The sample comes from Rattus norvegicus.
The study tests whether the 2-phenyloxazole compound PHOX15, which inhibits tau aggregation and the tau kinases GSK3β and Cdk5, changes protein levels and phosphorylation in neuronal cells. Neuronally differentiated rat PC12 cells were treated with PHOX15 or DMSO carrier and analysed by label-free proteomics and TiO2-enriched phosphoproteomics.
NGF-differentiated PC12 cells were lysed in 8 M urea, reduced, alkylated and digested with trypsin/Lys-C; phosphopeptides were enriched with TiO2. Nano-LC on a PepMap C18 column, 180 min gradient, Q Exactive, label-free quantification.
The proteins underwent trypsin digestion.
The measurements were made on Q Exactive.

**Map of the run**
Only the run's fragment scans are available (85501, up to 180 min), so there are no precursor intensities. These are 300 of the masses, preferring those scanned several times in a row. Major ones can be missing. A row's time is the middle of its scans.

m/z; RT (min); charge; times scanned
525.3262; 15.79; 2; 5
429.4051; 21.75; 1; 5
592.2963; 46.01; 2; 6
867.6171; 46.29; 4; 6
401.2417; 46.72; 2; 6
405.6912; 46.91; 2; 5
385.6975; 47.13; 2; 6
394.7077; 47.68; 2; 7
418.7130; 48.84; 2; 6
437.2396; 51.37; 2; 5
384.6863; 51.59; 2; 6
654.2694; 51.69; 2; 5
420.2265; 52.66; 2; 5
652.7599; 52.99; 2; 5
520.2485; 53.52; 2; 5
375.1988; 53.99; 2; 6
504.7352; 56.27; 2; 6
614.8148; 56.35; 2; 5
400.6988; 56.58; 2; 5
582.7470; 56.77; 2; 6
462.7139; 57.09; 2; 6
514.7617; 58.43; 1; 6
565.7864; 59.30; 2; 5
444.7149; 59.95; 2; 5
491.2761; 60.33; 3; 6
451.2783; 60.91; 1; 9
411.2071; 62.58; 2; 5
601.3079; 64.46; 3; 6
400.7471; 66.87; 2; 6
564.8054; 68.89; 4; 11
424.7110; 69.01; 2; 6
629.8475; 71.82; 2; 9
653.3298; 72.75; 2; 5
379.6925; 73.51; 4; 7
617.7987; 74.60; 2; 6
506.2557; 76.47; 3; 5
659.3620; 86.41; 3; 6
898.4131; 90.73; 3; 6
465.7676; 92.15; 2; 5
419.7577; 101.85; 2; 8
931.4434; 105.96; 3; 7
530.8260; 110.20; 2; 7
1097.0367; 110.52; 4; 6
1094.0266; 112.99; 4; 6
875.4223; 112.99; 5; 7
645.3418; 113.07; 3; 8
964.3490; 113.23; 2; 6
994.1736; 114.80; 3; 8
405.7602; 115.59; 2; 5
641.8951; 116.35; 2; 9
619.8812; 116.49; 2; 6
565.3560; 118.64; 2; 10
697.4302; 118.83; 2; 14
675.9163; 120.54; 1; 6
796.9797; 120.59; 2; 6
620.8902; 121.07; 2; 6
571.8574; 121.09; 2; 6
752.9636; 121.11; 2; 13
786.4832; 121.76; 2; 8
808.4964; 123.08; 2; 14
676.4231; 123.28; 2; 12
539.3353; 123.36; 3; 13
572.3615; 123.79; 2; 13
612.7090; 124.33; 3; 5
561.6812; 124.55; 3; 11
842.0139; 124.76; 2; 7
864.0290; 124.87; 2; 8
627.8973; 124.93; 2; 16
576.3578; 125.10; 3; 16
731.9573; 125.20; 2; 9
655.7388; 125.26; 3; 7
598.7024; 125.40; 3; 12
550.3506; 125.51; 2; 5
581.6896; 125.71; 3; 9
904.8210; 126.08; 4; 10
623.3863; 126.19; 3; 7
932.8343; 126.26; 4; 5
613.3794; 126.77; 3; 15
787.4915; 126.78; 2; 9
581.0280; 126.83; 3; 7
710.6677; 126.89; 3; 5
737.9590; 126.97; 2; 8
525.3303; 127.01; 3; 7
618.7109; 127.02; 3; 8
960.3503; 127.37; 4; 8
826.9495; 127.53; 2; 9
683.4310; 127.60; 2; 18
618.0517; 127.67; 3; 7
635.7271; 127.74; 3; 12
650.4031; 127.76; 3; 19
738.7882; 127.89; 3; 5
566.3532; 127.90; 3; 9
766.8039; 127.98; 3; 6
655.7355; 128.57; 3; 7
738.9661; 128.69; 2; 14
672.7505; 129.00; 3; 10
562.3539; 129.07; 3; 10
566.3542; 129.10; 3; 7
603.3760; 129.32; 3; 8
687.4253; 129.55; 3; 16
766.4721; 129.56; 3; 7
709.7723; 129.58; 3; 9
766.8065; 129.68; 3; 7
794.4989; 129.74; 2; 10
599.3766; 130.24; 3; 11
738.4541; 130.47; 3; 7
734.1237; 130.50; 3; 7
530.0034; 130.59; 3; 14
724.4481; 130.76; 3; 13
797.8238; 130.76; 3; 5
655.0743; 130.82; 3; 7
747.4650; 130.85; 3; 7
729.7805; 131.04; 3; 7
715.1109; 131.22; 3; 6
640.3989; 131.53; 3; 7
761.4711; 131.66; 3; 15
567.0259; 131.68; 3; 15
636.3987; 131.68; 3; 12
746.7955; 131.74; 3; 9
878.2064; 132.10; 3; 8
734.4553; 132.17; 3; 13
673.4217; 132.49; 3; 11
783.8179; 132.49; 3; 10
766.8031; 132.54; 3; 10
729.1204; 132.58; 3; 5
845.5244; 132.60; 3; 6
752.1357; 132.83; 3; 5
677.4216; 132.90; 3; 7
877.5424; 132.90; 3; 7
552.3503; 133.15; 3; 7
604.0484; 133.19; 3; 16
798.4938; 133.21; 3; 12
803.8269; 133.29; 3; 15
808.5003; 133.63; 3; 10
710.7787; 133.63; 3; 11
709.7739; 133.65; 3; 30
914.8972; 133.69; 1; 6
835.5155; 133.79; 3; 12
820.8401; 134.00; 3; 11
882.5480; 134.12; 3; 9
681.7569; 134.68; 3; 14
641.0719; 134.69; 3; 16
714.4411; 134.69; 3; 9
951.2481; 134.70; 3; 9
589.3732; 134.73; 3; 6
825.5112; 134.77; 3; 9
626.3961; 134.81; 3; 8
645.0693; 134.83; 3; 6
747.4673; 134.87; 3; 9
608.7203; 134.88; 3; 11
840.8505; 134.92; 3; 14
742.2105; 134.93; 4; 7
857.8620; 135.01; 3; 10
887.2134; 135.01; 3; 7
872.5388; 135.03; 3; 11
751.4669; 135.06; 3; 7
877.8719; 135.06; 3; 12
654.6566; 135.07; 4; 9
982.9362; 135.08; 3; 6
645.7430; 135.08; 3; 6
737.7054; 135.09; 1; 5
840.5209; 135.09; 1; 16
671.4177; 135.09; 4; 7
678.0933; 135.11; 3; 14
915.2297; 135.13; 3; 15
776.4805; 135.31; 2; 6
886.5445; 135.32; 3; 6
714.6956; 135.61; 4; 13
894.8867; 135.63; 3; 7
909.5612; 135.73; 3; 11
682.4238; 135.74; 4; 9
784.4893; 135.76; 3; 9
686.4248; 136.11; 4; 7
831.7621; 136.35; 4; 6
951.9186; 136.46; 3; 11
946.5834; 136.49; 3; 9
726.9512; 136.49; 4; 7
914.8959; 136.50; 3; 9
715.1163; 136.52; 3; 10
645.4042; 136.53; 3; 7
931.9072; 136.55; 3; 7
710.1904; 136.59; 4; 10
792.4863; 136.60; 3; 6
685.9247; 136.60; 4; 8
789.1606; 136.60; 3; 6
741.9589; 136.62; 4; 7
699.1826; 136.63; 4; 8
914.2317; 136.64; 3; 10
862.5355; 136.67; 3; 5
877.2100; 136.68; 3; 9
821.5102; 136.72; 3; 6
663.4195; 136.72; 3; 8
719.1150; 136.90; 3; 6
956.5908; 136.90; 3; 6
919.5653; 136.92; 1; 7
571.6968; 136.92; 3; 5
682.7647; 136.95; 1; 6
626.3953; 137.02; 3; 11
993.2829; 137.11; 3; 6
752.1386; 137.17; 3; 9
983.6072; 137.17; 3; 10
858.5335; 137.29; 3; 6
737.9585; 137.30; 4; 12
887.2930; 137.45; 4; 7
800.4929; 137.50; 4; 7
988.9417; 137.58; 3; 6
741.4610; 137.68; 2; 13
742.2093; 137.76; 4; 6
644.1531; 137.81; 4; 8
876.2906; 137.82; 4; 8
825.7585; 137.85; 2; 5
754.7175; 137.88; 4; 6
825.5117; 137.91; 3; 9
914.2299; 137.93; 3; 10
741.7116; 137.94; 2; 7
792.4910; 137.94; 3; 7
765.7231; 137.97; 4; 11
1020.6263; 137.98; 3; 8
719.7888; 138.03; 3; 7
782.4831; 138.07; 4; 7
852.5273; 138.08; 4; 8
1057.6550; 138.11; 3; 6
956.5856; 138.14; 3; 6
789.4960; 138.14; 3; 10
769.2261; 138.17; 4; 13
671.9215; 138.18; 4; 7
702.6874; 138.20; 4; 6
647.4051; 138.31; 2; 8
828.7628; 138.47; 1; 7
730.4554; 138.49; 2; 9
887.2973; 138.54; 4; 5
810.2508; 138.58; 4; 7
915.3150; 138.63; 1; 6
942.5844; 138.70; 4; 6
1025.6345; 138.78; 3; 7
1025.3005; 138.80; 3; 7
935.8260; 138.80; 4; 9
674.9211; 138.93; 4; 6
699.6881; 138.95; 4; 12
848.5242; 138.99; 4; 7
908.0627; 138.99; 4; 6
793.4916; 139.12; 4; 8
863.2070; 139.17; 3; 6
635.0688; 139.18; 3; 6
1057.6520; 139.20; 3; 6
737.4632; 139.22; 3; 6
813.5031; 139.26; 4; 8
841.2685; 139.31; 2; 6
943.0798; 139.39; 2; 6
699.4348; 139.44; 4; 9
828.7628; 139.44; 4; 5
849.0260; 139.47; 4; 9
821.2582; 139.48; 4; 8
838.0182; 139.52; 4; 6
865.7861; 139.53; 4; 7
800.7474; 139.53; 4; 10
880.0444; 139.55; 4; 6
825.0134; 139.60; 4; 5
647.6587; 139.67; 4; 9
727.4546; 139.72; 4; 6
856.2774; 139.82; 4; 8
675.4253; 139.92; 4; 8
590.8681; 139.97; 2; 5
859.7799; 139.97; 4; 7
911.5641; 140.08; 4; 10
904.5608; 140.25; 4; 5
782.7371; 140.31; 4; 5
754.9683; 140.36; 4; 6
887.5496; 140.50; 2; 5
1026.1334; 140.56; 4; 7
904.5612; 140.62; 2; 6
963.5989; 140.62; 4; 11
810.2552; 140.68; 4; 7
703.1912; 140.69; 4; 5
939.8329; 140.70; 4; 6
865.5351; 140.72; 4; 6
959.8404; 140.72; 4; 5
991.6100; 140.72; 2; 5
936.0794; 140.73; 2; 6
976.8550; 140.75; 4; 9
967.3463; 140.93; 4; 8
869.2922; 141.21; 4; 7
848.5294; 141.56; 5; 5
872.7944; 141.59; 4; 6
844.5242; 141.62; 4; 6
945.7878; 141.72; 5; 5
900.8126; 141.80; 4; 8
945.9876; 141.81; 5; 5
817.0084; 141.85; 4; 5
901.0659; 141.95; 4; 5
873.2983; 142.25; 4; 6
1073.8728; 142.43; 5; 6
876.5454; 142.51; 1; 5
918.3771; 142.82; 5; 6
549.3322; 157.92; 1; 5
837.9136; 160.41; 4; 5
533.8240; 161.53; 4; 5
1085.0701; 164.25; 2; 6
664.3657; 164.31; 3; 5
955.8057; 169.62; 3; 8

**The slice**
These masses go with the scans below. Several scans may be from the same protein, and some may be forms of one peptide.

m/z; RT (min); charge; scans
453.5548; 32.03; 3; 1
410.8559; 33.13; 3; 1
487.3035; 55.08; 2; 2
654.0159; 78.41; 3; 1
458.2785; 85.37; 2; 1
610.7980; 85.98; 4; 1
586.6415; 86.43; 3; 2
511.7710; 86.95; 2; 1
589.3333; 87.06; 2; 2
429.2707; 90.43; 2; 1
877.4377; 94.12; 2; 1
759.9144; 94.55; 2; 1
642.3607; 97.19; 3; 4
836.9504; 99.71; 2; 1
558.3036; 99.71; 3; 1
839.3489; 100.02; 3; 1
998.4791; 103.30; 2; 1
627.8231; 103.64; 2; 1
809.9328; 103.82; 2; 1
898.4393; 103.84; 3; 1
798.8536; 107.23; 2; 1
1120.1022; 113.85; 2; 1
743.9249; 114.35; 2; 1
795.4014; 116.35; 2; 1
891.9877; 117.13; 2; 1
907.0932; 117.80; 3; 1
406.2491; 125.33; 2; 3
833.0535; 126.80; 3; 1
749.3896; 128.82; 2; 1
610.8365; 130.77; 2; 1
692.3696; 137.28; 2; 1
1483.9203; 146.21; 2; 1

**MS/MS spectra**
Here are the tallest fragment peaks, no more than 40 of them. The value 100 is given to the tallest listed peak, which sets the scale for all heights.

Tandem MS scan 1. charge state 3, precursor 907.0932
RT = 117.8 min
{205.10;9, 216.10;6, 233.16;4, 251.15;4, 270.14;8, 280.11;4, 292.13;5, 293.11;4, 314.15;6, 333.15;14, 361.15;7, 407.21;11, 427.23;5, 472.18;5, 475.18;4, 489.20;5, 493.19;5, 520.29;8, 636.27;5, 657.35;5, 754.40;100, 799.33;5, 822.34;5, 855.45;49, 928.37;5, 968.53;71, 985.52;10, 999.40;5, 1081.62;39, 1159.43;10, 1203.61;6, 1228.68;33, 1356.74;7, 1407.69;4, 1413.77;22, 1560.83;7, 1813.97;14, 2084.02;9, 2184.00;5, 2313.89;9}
Hits:
  FGSSQEYEAC(+57.02)FGQFILTPHIMTR (confidence 0.99)
Assignments: y6 at 754.40, y8 at 968.53, y7 at 855.45, y9 at 1081.62, y10 at 1228.68, y12 at 1413.77, int(FGQ) at 333.15, y3 at 407.21, b10 at 1159.43, b2 at 205.10, y17 at 2084.02, y4 at 520.29, b4-H2O at 361.15, y13 at 1560.83, y11 at 1356.74, int(SQ) at 216.10, int(EYEA) at 493.19, b3 at 292.13, b9 at 999.40, b7 at 799.33, b6 at 636.27, y5 at 657.35, b8 at 928.37, int(HI) at 251.15, int(EY) at 293.11

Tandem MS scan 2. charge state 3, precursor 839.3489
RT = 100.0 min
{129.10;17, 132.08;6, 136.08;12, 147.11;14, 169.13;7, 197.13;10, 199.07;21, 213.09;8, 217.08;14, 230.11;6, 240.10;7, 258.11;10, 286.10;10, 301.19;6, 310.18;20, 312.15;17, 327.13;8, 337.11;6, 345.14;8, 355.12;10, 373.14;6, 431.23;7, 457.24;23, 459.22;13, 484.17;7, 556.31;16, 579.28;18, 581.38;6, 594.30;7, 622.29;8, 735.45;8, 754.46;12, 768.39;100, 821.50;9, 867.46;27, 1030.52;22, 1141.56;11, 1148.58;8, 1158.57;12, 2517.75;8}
Hits:
  NC(+57.02)EENDYTTWLAHSTDPGDYK (confidence 0.60)
Assignments: y2 at 310.18, y5 at 579.28, y1-H2O at 129.10, y1 at 147.11, imm. Y at 136.08
Another precursor seems to contribute: ESSSEQYVPDVFYK, charge 2, m/z 839.38; its peaks: b2 at 217.08, y3 at 457.24, y4 at 556.31, y6 at 768.39, y7 at 867.46, y8 at 1030.52

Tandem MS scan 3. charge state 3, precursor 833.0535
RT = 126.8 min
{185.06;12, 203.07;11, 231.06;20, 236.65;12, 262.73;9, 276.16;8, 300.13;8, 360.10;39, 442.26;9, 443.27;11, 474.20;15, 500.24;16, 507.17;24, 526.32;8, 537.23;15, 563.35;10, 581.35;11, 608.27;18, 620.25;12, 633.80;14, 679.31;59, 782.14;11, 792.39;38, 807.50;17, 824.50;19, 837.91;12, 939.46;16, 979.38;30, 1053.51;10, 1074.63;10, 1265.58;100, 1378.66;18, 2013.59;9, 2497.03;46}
Hits:
  DDEFLSNGQLLPDNFIAAC(+57.02)TEK (confidence 0.99)
Assignments: y11 at 1265.58, y6 at 679.31, b3 at 360.10, y7 at 792.39, b4 at 507.17, b2 at 231.06, y5 at 608.27, y12 at 1378.66, y8 at 939.46, int(PDNF) at 474.20, y4 at 537.23, b5 at 620.25, a2 at 203.07, y9 at 1053.51, y2 at 276.16, int(NGQ) at 300.13

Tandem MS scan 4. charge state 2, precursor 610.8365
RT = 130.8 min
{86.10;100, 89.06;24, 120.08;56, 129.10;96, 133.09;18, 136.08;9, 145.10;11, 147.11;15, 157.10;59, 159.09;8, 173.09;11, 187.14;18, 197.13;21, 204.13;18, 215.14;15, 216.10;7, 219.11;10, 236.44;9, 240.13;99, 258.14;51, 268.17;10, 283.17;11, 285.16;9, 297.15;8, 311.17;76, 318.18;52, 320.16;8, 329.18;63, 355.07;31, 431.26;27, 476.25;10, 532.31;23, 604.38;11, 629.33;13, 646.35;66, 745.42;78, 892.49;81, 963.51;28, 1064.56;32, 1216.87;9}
Hits:
  (+43.01)-LTAFVNTLNGK (confidence 0.90)
Assignments: imm. L/I at 86.10, b2-H2O at 240.13, a1 at 129.10, y8 at 892.49, y7 at 745.42, b3-H2O at 311.17, y6 at 646.35, b3 at 329.18, b1 at 157.10, imm. F at 120.08, y3 at 318.18, b2 at 258.14, y10 at 1064.56, y4 at 431.26, y5 at 532.31, int(TL-H2O) at 197.13, y2 at 204.13, int(TL-CO) at 187.14, int(TL) at 215.14, y1 at 147.11, y6-NH3 at 629.33, int(TA) at 173.09, int(TA-CO) at 145.10, int(AF) at 219.11, b4 at 476.25, int(LNG) at 285.16, int(TAF) at 320.16, int(NT) at 216.10

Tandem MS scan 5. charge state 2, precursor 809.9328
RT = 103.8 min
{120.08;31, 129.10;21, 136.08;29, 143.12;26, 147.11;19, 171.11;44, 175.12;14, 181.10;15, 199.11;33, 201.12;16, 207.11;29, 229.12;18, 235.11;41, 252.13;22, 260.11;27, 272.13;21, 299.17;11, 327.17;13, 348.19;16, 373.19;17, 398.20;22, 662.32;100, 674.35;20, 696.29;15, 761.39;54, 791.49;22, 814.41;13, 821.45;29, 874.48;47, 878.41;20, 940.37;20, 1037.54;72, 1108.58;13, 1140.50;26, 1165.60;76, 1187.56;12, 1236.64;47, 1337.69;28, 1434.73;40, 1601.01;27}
Hits:
  LAPTAGAYLVPENFR (confidence 0.99)
Assignments: y5 at 662.32, y10 at 1165.60, y8 at 1037.54, y6 at 761.39, y11 at 1236.64, y7 at 874.48, int(PT-CO) at 171.11, int(AY) at 235.11, y13 at 1434.73, int(PT) at 199.11, imm. F at 120.08, imm. Y at 136.08, int(AY-CO) at 207.11, y12 at 1337.69, int(PTAGA) at 398.20, int(AYL) at 348.19, int(PT-H2O) at 181.10, y1 at 175.12, y9 at 1108.58, int(PTAG) at 327.17

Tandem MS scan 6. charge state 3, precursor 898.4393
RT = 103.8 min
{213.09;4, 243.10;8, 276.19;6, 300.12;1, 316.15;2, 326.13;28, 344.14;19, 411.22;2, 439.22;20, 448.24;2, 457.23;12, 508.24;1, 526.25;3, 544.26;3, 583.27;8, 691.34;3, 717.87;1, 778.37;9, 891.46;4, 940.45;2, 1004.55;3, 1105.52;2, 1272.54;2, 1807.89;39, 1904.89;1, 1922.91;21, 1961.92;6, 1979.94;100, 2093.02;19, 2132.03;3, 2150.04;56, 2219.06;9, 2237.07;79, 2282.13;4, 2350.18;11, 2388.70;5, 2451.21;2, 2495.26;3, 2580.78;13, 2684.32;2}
Hits:
  (+42.01)-AETLSGLGDSGAASAAAVSSAASETGTRR (confidence 0.90)
Assignments: y22 at 1979.94, y25 at 2237.07, y24 at 2150.04, y20 at 1807.89, b3-H2O at 326.13, y21 at 1922.91, b4-H2O at 439.22, y23 at 2093.02, b3 at 344.14, b4 at 457.23, y26 at 2350.18, y25-H2O at 2219.06, b6-H2O at 583.27, b2 at 243.10, y22-H2O at 1961.92, b5 at 544.26, b5-H2O at 526.25, y24-H2O at 2132.03, y11-NH3 at 1105.52, a3 at 316.15, y27 at 2451.21, y15++ at 717.87, y21-H2O at 1904.89

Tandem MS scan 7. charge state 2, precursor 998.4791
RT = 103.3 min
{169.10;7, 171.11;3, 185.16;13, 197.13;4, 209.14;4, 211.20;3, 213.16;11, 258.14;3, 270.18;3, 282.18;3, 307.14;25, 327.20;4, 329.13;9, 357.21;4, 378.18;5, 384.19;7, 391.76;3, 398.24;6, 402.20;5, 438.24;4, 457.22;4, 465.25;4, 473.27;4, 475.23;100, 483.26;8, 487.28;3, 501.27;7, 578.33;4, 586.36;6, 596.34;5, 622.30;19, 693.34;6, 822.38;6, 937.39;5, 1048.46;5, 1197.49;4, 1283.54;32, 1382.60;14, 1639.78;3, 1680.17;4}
Hits:
  VLGSGSLVSMQDEAFPAC(+57.02)K (confidence 0.99)
Assignments: y4 at 475.23, y11 at 1283.54, y2 at 307.14, y5 at 622.30, y12 at 1382.60, a2 at 185.16, b2 at 213.16, int(PAC(+57.02)) at 329.13, b6-H2O at 483.26, b6 at 501.27, int(PA) at 169.10, y6 at 693.34, y7 at 822.38, y8 at 937.39, y3 at 378.18, b7-H2O at 596.34, y4-H2O at 457.22, a6 at 473.27, b4 at 357.21, int(LGS) at 258.14, b3 at 270.18, int(LG) at 171.11

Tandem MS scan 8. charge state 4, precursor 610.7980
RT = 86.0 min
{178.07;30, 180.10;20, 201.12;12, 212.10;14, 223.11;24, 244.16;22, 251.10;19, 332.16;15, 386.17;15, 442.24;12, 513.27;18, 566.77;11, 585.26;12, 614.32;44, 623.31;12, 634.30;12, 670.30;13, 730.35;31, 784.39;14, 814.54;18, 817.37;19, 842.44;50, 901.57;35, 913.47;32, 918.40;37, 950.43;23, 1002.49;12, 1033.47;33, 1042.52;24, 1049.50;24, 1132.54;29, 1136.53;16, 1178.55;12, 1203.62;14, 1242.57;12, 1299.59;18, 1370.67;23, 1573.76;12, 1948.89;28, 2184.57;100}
Hits:
  YSVLQQHAEADGVEALDTASHAK (confidence 0.90)
Assignments: y8 at 842.44, y6 at 614.32, y9 at 913.47, a2 at 223.11, y10 at 1042.52, b2 at 251.10, b12 at 1299.59, y5 at 513.27, b3-H2O at 332.16, y4 at 442.24, b11 at 1242.57, y2-NH3 at 201.12

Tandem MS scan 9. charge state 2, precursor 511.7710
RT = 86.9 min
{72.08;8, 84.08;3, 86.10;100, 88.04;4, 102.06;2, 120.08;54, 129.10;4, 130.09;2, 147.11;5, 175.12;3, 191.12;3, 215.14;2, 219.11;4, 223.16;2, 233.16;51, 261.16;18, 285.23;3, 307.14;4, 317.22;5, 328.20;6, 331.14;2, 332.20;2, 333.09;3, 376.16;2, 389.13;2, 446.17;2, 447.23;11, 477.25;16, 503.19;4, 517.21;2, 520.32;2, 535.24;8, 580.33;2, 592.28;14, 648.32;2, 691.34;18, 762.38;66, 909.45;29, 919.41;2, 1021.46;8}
Hits:
  IFAVDC(+57.02)GLK (confidence 0.99)
Assignments: imm. L/I at 86.10, y7 at 762.38, imm. F at 120.08, a2 at 233.16, y8 at 909.45, y6 at 691.34, b2 at 261.16, y4 at 477.25, y5 at 592.28, imm. V at 72.08, y1 at 147.11, y3 at 317.22, imm. D at 88.04, y1-H2O at 129.10, int(FA) at 219.11, int(FA-CO) at 191.12, imm. K-NH3 at 84.08, int(DC(+57.02)G) at 333.09, b3 at 332.20, y1-NH3 at 130.09, int(AVDC(+57.02)) at 446.17, int(C(+57.02)GL) at 331.14

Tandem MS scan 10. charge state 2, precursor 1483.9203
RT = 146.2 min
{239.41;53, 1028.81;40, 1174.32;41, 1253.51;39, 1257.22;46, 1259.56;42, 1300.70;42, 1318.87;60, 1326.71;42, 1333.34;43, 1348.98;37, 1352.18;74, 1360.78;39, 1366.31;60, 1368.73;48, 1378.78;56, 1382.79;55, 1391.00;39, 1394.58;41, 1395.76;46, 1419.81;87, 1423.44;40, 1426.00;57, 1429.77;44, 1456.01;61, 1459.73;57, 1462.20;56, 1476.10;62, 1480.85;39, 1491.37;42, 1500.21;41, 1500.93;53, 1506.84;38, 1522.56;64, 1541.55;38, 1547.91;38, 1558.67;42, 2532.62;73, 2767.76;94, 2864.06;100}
Hits: none found

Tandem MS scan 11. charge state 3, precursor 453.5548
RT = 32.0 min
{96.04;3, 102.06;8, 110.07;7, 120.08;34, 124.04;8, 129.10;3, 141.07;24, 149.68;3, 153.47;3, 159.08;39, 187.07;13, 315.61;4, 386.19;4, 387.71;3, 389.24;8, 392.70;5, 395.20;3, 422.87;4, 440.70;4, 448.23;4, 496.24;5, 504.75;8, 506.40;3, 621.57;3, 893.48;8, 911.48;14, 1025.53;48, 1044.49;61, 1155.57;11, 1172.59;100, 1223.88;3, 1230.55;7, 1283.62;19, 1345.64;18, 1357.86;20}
Hits:
  GEFNHERGERK (confidence 0.80)
Assignments: y9 at 1172.59, y8 at 1025.53, a2 at 159.08, imm. F at 120.08, y10-H2O at 1283.62, y7 at 911.48, b2 at 187.07, y9-NH3 at 1155.57, y7-H2O at 893.48, imm. E at 102.06, y8-NH3++ at 504.75, imm. H at 110.07, y6++ at 387.71, y1-H2O at 129.10

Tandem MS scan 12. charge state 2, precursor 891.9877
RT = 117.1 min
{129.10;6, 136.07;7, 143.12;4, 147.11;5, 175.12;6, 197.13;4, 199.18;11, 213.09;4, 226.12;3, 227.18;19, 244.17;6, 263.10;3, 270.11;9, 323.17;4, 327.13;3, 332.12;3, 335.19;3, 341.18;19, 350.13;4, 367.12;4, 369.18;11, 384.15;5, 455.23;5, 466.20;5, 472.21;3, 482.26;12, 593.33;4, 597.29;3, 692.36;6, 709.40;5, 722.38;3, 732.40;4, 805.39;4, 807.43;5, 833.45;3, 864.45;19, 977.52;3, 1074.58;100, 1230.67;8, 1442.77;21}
Hits:
  ILNPDGVPLGPLDFSTK (confidence 0.99)
Assignments: y10 at 1074.58, y14 at 1442.77, b2 at 227.18, y8 at 864.45, y4 at 482.26, a2 at 199.18, int(PDGV) at 369.18, int(PDG) at 270.11, y12 at 1230.67, b7-NH3 at 692.36, y1-H2O at 129.10, int(NPDG) at 384.15, b7 at 709.40, y1 at 147.11, y7 at 807.43, int(DFS) at 350.13, int(PD) at 213.09, int(VP) at 197.13, int(PLGPLD) at 593.33, int(NPD) at 327.13, int(DF) at 263.10, y9 at 977.52, y5 at 597.29, int(DFS-H2O) at 332.12, y3 at 335.19

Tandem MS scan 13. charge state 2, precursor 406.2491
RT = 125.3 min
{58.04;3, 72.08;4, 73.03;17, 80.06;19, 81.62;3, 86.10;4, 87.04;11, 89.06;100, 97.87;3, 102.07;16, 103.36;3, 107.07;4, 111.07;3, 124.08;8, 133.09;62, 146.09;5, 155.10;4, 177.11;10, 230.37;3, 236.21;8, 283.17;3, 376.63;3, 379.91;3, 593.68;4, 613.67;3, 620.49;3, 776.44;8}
Hits: not identified

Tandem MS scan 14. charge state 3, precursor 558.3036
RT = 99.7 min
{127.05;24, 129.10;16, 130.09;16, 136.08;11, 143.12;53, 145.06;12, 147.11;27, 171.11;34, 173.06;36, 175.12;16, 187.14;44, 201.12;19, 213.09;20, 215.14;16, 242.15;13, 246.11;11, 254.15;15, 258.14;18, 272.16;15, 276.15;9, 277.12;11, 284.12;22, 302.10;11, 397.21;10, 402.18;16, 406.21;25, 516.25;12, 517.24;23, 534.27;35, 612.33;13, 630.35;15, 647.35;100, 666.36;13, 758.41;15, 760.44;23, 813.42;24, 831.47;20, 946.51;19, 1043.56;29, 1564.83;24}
Hits:
  AVTISGTPDAIIQC(+57.02)VK (confidence 0.99)
Assignments: y5 at 647.35, a2 at 143.12, int(TI-CO) at 187.14, y4 at 534.27, b2 at 171.11, y9 at 1043.56, y1 at 147.11, y3 at 406.21, int(SG-H2O) at 127.05, y4-NH3 at 517.24, y6 at 760.44, int(PDA) at 284.12, y7 at 831.47, int(PD) at 213.09, y8 at 946.51, int(VT) at 201.12, int(ISG) at 258.14, int(IQC(+57.02)) at 402.18, y1-H2O at 129.10, y1-NH3 at 130.09, int(TI) at 215.14, b3-H2O at 254.15, b3 at 272.16, b7 at 630.35, b7-H2O at 612.33, int(IQ) at 242.15, int(SG) at 145.06, int(SGT) at 246.11, int(PDAI) at 397.21

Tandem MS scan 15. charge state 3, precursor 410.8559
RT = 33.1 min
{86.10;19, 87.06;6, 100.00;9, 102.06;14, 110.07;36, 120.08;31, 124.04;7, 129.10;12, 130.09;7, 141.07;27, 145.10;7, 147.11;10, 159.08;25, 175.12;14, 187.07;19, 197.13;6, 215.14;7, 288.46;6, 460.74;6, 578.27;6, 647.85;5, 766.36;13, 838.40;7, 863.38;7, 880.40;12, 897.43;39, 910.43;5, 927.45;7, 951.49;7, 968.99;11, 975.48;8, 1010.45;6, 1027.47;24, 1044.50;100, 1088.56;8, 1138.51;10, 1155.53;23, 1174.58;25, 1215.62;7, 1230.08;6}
Hits:
  GEFNHERGER (confidence 0.80)
Assignments: y8 at 1044.50, y7 at 897.43, imm. H at 110.07, imm. F at 120.08, a2 at 159.08, y8-NH3 at 1027.47, y9-H2O at 1155.53, b2 at 187.07, y1 at 175.12, imm. E at 102.06, y6-NH3 at 766.36, y7-NH3 at 880.40, y9-H2O++ at 578.27, imm. N at 87.06

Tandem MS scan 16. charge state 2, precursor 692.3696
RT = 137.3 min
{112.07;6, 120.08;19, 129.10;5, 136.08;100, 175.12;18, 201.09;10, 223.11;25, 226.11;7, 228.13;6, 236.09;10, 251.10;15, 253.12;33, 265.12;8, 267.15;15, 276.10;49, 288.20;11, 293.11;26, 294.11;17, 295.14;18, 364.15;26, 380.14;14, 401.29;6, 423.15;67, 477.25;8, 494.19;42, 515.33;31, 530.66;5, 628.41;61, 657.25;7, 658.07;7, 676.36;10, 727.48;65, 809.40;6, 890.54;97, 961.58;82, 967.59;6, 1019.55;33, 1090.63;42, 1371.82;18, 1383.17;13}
Hits:
  (+43.01)-SYEAYVLNIIR (confidence 0.90)
Assignments: imm. Y at 136.08, y7 at 890.54, y8 at 961.58, b3 at 423.15, y6 at 727.48, y5 at 628.41, b2-H2O at 276.10, b4 at 494.19, y9 at 1090.63, y4 at 515.33, int(YEA) at 364.15, int(YE) at 293.11, y1 at 175.12, b2 at 294.11, y2 at 288.20, int(EA) at 201.09, int(YE-CO) at 265.12, b5 at 657.25, int(LN) at 228.13, y3 at 401.29

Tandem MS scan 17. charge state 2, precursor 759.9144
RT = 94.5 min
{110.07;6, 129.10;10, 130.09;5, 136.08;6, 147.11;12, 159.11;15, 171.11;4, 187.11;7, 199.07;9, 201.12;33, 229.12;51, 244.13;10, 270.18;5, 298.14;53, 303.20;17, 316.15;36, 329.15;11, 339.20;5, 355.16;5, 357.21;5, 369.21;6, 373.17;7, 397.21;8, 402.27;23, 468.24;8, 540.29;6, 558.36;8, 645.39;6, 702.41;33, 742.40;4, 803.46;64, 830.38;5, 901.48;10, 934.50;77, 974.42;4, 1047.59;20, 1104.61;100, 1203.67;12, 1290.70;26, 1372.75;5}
Hits:
  VESVGLMTGSGVVGVK (confidence 0.99)
Assignments: y12 at 1104.61, y10 at 934.50, y9 at 803.46, b3-H2O at 298.14, b2 at 229.12, b3 at 316.15, a2 at 201.12, y8 at 702.41, y14 at 1290.70, y4 at 402.27, y11 at 1047.59, y3 at 303.20, int(SV-CO) at 159.11, y1 at 147.11, y13 at 1203.67, int(SVG) at 244.13, y1-H2O at 129.10, b4-H2O at 397.21, y6 at 558.36, int(SV) at 187.11, int(ESVG) at 373.17, y7 at 645.39, int(SVGL) at 357.21, y1-NH3 at 130.09, int(VGL) at 270.18, int(GL) at 171.11

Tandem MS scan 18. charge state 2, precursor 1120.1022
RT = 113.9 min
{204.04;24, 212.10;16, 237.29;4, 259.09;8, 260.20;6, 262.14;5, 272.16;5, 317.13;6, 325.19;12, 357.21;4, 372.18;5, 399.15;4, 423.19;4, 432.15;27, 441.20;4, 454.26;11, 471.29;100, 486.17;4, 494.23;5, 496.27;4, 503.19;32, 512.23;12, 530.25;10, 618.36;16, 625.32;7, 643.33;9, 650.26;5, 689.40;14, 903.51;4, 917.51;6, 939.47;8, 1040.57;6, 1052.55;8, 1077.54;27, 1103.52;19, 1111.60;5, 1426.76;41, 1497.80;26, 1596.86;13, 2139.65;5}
Hits:
  EELSALVAPAFAHTSQVLIDK (confidence 0.99)
Assignments: y13 at 1426.76, y14 at 1497.80, y15 at 1596.86, b5-H2O at 512.23, b5 at 530.25, b6 at 643.33, b2 at 259.09, b6-H2O at 625.32, y9 at 1040.57, int(LSA) at 272.16, y2 at 262.14, y10 at 1111.60, b3 at 372.18, b4-H2O at 441.20, y8 at 903.51, y3-H2O at 357.21

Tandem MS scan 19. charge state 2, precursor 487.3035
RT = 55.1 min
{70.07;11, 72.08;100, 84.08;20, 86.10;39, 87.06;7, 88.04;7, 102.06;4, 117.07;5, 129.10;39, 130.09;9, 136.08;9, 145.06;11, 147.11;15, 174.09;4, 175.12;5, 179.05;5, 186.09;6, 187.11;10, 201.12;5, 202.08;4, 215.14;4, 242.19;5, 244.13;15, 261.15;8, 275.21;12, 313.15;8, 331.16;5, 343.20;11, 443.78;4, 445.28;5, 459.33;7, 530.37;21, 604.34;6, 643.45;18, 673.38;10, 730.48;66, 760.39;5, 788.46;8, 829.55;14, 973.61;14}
Hits:
  SGVSLAALKK (confidence 0.99)
Assignments: imm. V at 72.08, y7 at 730.48, imm. L/I at 86.10, y1-H2O at 129.10, y5 at 530.37, imm. K-NH3 at 84.08, y6 at 643.45, b3 at 244.13, y1 at 147.11, prec at 973.61, y8 at 829.55, y2 at 275.21, b2 at 145.06, int(SLAA) at 343.20, int(VS) at 187.11, y1-NH3 at 130.09, b4-H2O at 313.15, y4 at 459.33, int(LK) at 242.19, int(SL) at 201.12, a2 at 117.07, b4 at 331.16, y9++ at 443.78

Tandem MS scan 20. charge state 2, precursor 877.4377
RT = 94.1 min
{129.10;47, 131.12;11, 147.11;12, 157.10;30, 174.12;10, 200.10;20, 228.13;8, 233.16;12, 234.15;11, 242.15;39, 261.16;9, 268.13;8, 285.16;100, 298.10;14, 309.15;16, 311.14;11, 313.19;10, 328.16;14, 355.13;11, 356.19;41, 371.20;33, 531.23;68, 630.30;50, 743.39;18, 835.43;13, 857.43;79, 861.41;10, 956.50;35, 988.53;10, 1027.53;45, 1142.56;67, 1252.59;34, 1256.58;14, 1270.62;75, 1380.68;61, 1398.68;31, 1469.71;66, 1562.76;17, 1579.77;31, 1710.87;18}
Hits:
  (+43.01)-LQAQQDAVNIVC(+57.02)HSK (confidence 0.85)
Assignments: b2 at 285.16, y7 at 857.43, y11 at 1270.62, y4 at 531.23, y10 at 1142.56, y13 at 1469.71, y12-H2O at 1380.68, y5 at 630.30, a1 at 129.10, y9 at 1027.53, b3 at 356.19, y8 at 956.50, y3 at 371.20, y14-H2O at 1579.77, y12 at 1398.68, b1 at 157.10, int(QA) at 200.10, y6 at 743.39, int(QAQ) at 328.16, int(C(+57.02)H) at 298.10, y1 at 147.11, y2 at 234.15, b2-NH3 at 268.13, int(NI) at 228.13

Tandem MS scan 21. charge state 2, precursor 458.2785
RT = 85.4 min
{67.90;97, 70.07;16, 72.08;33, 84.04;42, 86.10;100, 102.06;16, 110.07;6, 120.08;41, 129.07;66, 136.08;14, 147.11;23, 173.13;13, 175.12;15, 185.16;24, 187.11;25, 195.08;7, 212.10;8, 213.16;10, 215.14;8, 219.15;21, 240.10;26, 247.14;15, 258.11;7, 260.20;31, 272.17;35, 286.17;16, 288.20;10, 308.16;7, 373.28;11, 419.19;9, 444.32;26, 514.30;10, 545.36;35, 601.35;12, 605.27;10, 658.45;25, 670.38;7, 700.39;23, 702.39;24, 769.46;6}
Hits:
  EQLTAILK (confidence 0.99)
Assignments: imm. L/I at 86.10, imm. E-H2O at 84.04, y5 at 545.36, y2 at 260.20, b2-H2O at 240.10, y4 at 444.32, y6 at 658.45, y1 at 147.11, int(LTA) at 286.17, a1 at 102.06, y3 at 373.28, b2 at 258.11

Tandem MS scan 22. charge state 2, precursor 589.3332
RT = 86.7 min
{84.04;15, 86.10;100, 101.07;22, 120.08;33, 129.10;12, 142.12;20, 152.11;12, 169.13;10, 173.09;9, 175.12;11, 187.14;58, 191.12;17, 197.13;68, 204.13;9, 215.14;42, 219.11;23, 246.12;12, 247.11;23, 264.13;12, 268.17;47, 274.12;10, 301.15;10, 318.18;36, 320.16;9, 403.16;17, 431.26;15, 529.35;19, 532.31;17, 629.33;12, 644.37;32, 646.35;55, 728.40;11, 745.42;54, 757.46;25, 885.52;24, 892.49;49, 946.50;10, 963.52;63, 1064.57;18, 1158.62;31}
Against scan 4, this peptide measures about 43.01 Da lighter. The peaks in common include that scan's y2, y3, y4, y7, y8 and y10. Moved by the same mass: that scan's b2 to 215.14.
Hits:
  LTAFVNTLNGK (confidence 0.99)
Assignments: imm. L/I at 86.10, b2-H2O at 197.13, y9 at 963.52, a2 at 187.14, b6 at 646.35, y7 at 745.42, y8 at 892.49, b3-H2O at 268.17, b2 at 215.14, y3 at 318.18, imm. F at 120.08, int(AF) at 219.11, y10 at 1064.57, b5 at 532.31, int(AF-CO) at 191.12, y4 at 431.26, b6-NH3 at 629.33, y1-H2O at 129.10, y7-NH3 at 728.40, y9-NH3 at 946.50, y3-NH3 at 301.15, int(TA) at 173.09, y2 at 204.13, int(TAF) at 320.16

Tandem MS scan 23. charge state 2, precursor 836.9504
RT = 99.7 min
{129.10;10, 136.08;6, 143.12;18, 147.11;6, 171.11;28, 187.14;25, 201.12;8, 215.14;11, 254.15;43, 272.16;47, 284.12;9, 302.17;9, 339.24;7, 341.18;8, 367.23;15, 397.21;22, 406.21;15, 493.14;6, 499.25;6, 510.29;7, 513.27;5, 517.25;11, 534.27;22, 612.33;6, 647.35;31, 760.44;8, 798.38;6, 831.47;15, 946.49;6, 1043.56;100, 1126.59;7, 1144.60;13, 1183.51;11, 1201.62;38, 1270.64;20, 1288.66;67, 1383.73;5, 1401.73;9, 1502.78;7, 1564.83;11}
Same neutral mass as scan 14, in a different charge state and at about the same time. The peaks in common include scan 14's y1, y3, y4, y5, y6, y7, y8 and y9.
Hits:
  AVTISGTPDAIIQC(+57.02)VK (confidence 0.99)
Assignments: y9 at 1043.56, y12 at 1288.66, b3 at 272.16, b3-H2O at 254.15, y11 at 1201.62, y5 at 647.35, b2 at 171.11, int(TI-CO) at 187.14, int(PDAI) at 397.21, y4 at 534.27, y12-H2O at 1270.64, a2 at 143.12, y7 at 831.47, y3 at 406.21, b4-H2O at 367.23, y10 at 1144.60, int(TI) at 215.14, y4-NH3 at 517.25, y1-H2O at 129.10, int(PDA) at 284.12, int(TIS) at 302.17, y13 at 1401.73, y6 at 760.44, int(VT) at 201.12, int(PDAII) at 510.29, y10-H2O at 1126.59, y14 at 1502.78, y1 at 147.11, b7-H2O at 612.33, y8 at 946.49, y13-H2O at 1383.73

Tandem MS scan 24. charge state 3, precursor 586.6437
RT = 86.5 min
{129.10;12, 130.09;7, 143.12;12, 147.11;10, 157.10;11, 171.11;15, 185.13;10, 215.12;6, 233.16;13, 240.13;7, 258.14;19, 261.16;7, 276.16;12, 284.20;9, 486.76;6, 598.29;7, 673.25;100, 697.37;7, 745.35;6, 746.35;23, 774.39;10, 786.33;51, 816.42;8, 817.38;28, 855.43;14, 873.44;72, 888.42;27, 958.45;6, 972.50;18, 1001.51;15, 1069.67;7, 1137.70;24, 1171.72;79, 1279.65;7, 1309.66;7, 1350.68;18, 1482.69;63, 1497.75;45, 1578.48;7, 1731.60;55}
Hits:
  FLFASVMADKDTTRR (confidence 0.55)
  DVHRQVVDSAYEVIK (confidence 0.10)
More than one sequence is compatible with the scan.
Assignments, assuming the first: y7-H2O at 873.44, y13 at 1497.75, y12 at 1350.68, a2 at 233.16, y11 at 1279.65, b2 at 261.16
Another precursor seems to contribute: AVLAASSSYFR, charge 2, m/z 586.31; its peaks: b2 at 171.11, b3 at 284.20, y6 at 746.35, y7 at 817.38, y8 at 888.42, y9 at 1001.51

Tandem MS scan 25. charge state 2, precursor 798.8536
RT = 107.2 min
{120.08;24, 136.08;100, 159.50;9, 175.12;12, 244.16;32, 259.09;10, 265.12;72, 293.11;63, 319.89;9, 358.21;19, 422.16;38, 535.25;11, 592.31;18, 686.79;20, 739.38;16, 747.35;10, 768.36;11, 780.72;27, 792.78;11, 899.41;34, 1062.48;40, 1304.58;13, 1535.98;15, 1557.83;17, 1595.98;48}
Hits:
  YEELYC(+57.02)FSFNPK (confidence 0.99)
Assignments: imm. Y at 136.08, a2 at 265.12, b2 at 293.11, y8 at 1062.48, b3 at 422.16, y7 at 899.41, y2 at 244.16, imm. F at 120.08, y3 at 358.21, y5 at 592.31, y6 at 739.38, y10 at 1304.58, b4 at 535.25, int(EE) at 259.09

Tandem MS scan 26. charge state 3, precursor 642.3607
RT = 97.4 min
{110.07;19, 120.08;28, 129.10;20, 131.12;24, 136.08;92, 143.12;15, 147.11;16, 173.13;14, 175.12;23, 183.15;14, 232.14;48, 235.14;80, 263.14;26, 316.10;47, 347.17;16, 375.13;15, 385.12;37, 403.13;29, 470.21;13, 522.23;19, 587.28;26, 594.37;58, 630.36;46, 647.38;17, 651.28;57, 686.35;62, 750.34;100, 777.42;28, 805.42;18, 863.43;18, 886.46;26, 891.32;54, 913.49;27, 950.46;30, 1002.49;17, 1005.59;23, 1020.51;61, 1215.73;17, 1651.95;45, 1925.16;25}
Hits:
  LC(+57.02)PPELPIPGSGLPPPRK (confidence 0.90)
Assignments: y5 at 594.37, y16 at 1651.95, y10 at 1005.59, y1-H2O at 129.10, y12 at 1215.73, y1 at 147.11
Another precursor seems to contribute: YVENFGLIDGR, charge 2, m/z 641.83; its peaks: y1 at 175.12, y2 at 232.14, b2 at 263.14, y3 at 347.17, y6 at 630.36, y7 at 777.42, y9 at 1020.51

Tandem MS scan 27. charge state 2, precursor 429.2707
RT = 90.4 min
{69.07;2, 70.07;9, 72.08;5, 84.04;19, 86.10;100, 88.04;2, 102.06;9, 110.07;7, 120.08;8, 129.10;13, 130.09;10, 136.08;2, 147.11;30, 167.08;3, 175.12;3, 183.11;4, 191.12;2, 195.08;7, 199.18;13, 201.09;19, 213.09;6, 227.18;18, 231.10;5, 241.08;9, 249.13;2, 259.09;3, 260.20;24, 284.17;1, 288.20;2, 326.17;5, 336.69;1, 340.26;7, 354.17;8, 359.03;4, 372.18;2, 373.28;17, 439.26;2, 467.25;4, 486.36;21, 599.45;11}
Hits:
  EEILLIK (confidence 0.98)
Assignments: imm. L/I at 86.10, y1 at 147.11, y2 at 260.20, y4 at 486.36, imm. E-H2O at 84.04, int(IL) at 227.18, y3 at 373.28, y1-H2O at 129.10, int(IL-CO) at 199.18, y5 at 599.45, y1-NH3 at 130.09, a1 at 102.06, b2-H2O at 241.08, b3-H2O at 354.17, int(ILL) at 340.26, a2 at 231.10, b4-H2O at 467.25, b2 at 259.09, b3 at 372.18

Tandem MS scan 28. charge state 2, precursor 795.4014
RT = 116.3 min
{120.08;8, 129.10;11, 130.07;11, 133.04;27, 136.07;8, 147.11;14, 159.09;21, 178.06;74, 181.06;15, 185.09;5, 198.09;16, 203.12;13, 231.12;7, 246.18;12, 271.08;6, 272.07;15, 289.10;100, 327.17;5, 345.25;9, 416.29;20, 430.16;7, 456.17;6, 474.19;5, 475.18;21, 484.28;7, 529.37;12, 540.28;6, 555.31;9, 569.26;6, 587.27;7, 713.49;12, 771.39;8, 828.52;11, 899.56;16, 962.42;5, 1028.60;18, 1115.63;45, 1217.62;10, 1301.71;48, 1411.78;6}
Hits:
  C(+57.02)QWSEADALLAVVK (confidence 0.99)
Assignments: b2 at 289.10, y12 at 1301.71, y11 at 1115.63, a1 at 133.04, b3 at 475.18, imm. W at 159.09, y4 at 416.29, y10 at 1028.60, y9 at 899.56, b2-NH3 at 272.07, y1 at 147.11, y5 at 529.37, y2 at 246.18, y7 at 713.49, y1-H2O at 129.10, y8 at 828.52, y3 at 345.25, b2-H2O at 271.08

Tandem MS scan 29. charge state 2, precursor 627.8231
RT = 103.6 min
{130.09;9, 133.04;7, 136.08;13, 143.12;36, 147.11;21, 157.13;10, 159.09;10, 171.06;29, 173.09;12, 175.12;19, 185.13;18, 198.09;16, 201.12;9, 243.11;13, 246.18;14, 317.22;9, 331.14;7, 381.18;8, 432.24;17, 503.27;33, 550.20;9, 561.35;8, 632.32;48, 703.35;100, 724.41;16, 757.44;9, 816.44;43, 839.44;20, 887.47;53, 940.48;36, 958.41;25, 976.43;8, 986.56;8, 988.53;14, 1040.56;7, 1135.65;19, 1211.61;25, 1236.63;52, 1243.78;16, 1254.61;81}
Hits:
  QSVTDYLMAVK (confidence 0.99)
Assignments: y8 at 940.48, y1 at 147.11, y7 at 839.44, y6 at 724.41, b2-H2O at 198.09, y2 at 246.18, imm. Y at 136.08, y3 at 317.22, y1-NH3 at 130.09, y5 at 561.35
Another precursor seems to contribute: AVC(+57.02)M(+15.99)LSNTTAIAEAWAR, charge 3, m/z 627.64; its peaks: y1 at 175.12, b3 at 331.14, y3 at 432.24, y5 at 632.32, y6 at 703.35, y7 at 816.44, y8 at 887.47

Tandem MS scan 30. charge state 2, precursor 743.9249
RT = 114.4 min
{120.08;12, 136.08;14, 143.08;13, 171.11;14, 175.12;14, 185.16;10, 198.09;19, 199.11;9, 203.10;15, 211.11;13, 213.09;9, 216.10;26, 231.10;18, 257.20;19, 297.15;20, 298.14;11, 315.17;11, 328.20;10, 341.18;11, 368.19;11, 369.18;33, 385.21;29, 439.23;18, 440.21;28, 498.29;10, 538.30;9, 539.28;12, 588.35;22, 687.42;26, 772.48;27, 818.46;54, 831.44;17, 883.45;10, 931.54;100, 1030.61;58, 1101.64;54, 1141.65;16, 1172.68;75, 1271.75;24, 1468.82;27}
Hits:
  QSVAAVLMVAQLTR (confidence 0.99)
Assignments: y8 at 931.54, y11 at 1172.68, y9 at 1030.61, y7 at 818.46, y10 at 1101.64, b4-NH3 at 369.18, b5-NH3 at 440.21, b2 at 216.10, y6 at 687.42, y12 at 1271.75, y5 at 588.35, b3-H2O at 297.15, b2-H2O at 198.09, b5-H2O at 439.23, int(VA) at 171.11, y1 at 175.12, int(AA) at 143.08, b6-NH3 at 539.28, b3-NH3 at 298.14, b4-H2O at 368.19, b3 at 315.17, b6-H2O at 538.30

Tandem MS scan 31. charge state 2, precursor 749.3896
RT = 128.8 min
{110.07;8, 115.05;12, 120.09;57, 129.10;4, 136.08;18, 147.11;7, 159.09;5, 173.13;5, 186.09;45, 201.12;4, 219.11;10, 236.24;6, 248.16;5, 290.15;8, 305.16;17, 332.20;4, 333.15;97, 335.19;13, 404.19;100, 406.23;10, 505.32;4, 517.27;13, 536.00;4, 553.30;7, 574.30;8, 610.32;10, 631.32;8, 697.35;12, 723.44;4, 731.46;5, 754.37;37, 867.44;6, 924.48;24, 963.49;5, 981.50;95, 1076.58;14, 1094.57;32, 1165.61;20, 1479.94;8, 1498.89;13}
Hits:
  (+43.01)-AAFALGGLGSGFASTK (confidence 0.90)
Assignments: b4 at 404.19, b3 at 333.15, y11 at 981.50, b2 at 186.09, y8 at 754.37, y12 at 1094.57, y10 at 924.48, y13 at 1165.61, a3 at 305.16, y12-H2O at 1076.58, b5 at 517.27, y3 at 335.19, b1 at 115.05, y7 at 697.35, int(AF) at 219.11, y4 at 406.23, y6 at 610.32, b6 at 574.30, b7 at 631.32, int(AFA) at 290.15, y1 at 147.11, y5 at 553.30, y9 at 867.44, y2 at 248.16, y11-H2O at 963.49, y1-H2O at 129.10, int(FAL) at 332.20

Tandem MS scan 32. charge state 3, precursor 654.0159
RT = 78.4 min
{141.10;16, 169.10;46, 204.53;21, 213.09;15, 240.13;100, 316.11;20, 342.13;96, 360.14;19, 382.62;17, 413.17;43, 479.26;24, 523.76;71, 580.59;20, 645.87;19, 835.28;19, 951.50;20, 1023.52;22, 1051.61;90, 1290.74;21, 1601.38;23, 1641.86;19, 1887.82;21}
Hits:
  (+42.01)-SETAPAAPAAPAPAEKTPIK (confidence 0.60)
Assignments: int(APA) at 240.13, b3-H2O at 342.13, y10 at 1051.61, b4-H2O at 413.17, int(PAAPAA) at 479.26, y13 at 1290.74, b3 at 360.14, y13++ at 645.87

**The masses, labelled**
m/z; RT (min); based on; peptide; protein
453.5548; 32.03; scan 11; GEFNHERGERK (uncertain); Atp1b1, if the peptide is right
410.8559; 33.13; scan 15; GEFNHERGER (uncertain); Atp1b1, if the peptide is right
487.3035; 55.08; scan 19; SGVSLAALKK; H1-4 (or a close relative)
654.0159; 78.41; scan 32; (+42.01)-SETAPAAPAAPAPAEKTPIK (uncertain); H1-4, if the peptide is right
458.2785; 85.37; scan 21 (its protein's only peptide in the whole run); EQLTAILK; Mxra7 (rests on one peptide)
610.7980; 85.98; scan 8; YSVLQQHAEADGVEALDTASHAK; Sort1
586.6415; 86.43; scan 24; FLFASVMADKDTTRR (uncertain); Sort1, if the peptide is right
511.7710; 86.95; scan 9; IFAVDC(+57.02)GLK; Cad
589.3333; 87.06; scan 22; LTAFVNTLNGK; Psmd4
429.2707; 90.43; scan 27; EEILLIK; Cad
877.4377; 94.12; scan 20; (+43.01)-LQAQQDAVNIVC(+57.02)HSK; Psmd4
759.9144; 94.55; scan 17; VESVGLMTGSGVVGVK; Cad
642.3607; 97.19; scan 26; LC(+57.02)PPELPIPGSGLPPPRK; Cad
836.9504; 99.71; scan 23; AVTISGTPDAIIQC(+57.02)VK; Pcbp3
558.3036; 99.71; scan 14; AVTISGTPDAIIQC(+57.02)VK; Pcbp3
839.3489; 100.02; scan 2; NC(+57.02)EENDYTTWLAHSTDPGDYK (uncertain); Sort1, if the peptide is right
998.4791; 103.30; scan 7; VLGSGSLVSMQDEAFPAC(+57.02)K; Map1s
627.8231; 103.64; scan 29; QSVTDYLMAVK; Mtmr7
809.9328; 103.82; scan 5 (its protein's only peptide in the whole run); LAPTAGAYLVPENFR; Zfp598 (rests on one peptide)
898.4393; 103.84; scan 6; (+42.01)-AETLSGLGDSGAASAAAVSSAASETGTRR; Safb
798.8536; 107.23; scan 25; YEELYC(+57.02)FSFNPK; Mtmr7
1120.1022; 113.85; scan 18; EELSALVAPAFAHTSQVLIDK; Cad
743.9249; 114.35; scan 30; QSVAAVLMVAQLTR; Cad
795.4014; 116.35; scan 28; C(+57.02)QWSEADALLAVVK; Safb
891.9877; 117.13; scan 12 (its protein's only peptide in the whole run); ILNPDGVPLGPLDFSTK; Vrk2 (rests on one peptide)
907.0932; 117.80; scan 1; FGSSQEYEAC(+57.02)FGQFILTPHIMTR; Cad
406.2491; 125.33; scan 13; unknown; -
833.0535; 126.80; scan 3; DDEFLSNGQLLPDNFIAAC(+57.02)TEK; Esd
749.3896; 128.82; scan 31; (+43.01)-AAFALGGLGSGFASTK; Cad
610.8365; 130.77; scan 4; (+43.01)-LTAFVNTLNGK; Psmd4
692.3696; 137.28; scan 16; (+43.01)-SYEAYVLNIIR; Atp1b1
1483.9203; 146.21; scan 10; unknown; -

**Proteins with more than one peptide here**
- Scans 1, 9, 17, 18, 26, 27, 30 and 31: 8 peptides of Multifunctional protein CAD (Cad, A0A8I5ZMM2). These scans cover residues 257-265, 457-474, 635-671, 1326-1341, 1673-1686, 1698-1704 and 2248-2270 of its 2321 residues.
- Scans 4, 20 and 22: 2 peptides of 26S proteasome non-ATPase regulatory subunit 4 (Psmd4, A6K2U1). These scans cover residues 26-40 and 153-163 of its 380 residues.
- Scans 6 and 28: 2 peptides of Scaffold attachment factor B1 (Safb, O88453). These scans cover residues 2-30 and 303-316 of its 931 residues.
- Scans 25 and 29: 2 peptides of Myotubularin related protein 7 (Mtmr7, A0A8I6GGY0). These scans cover residues 130-141 and 539-549 of its 684 residues.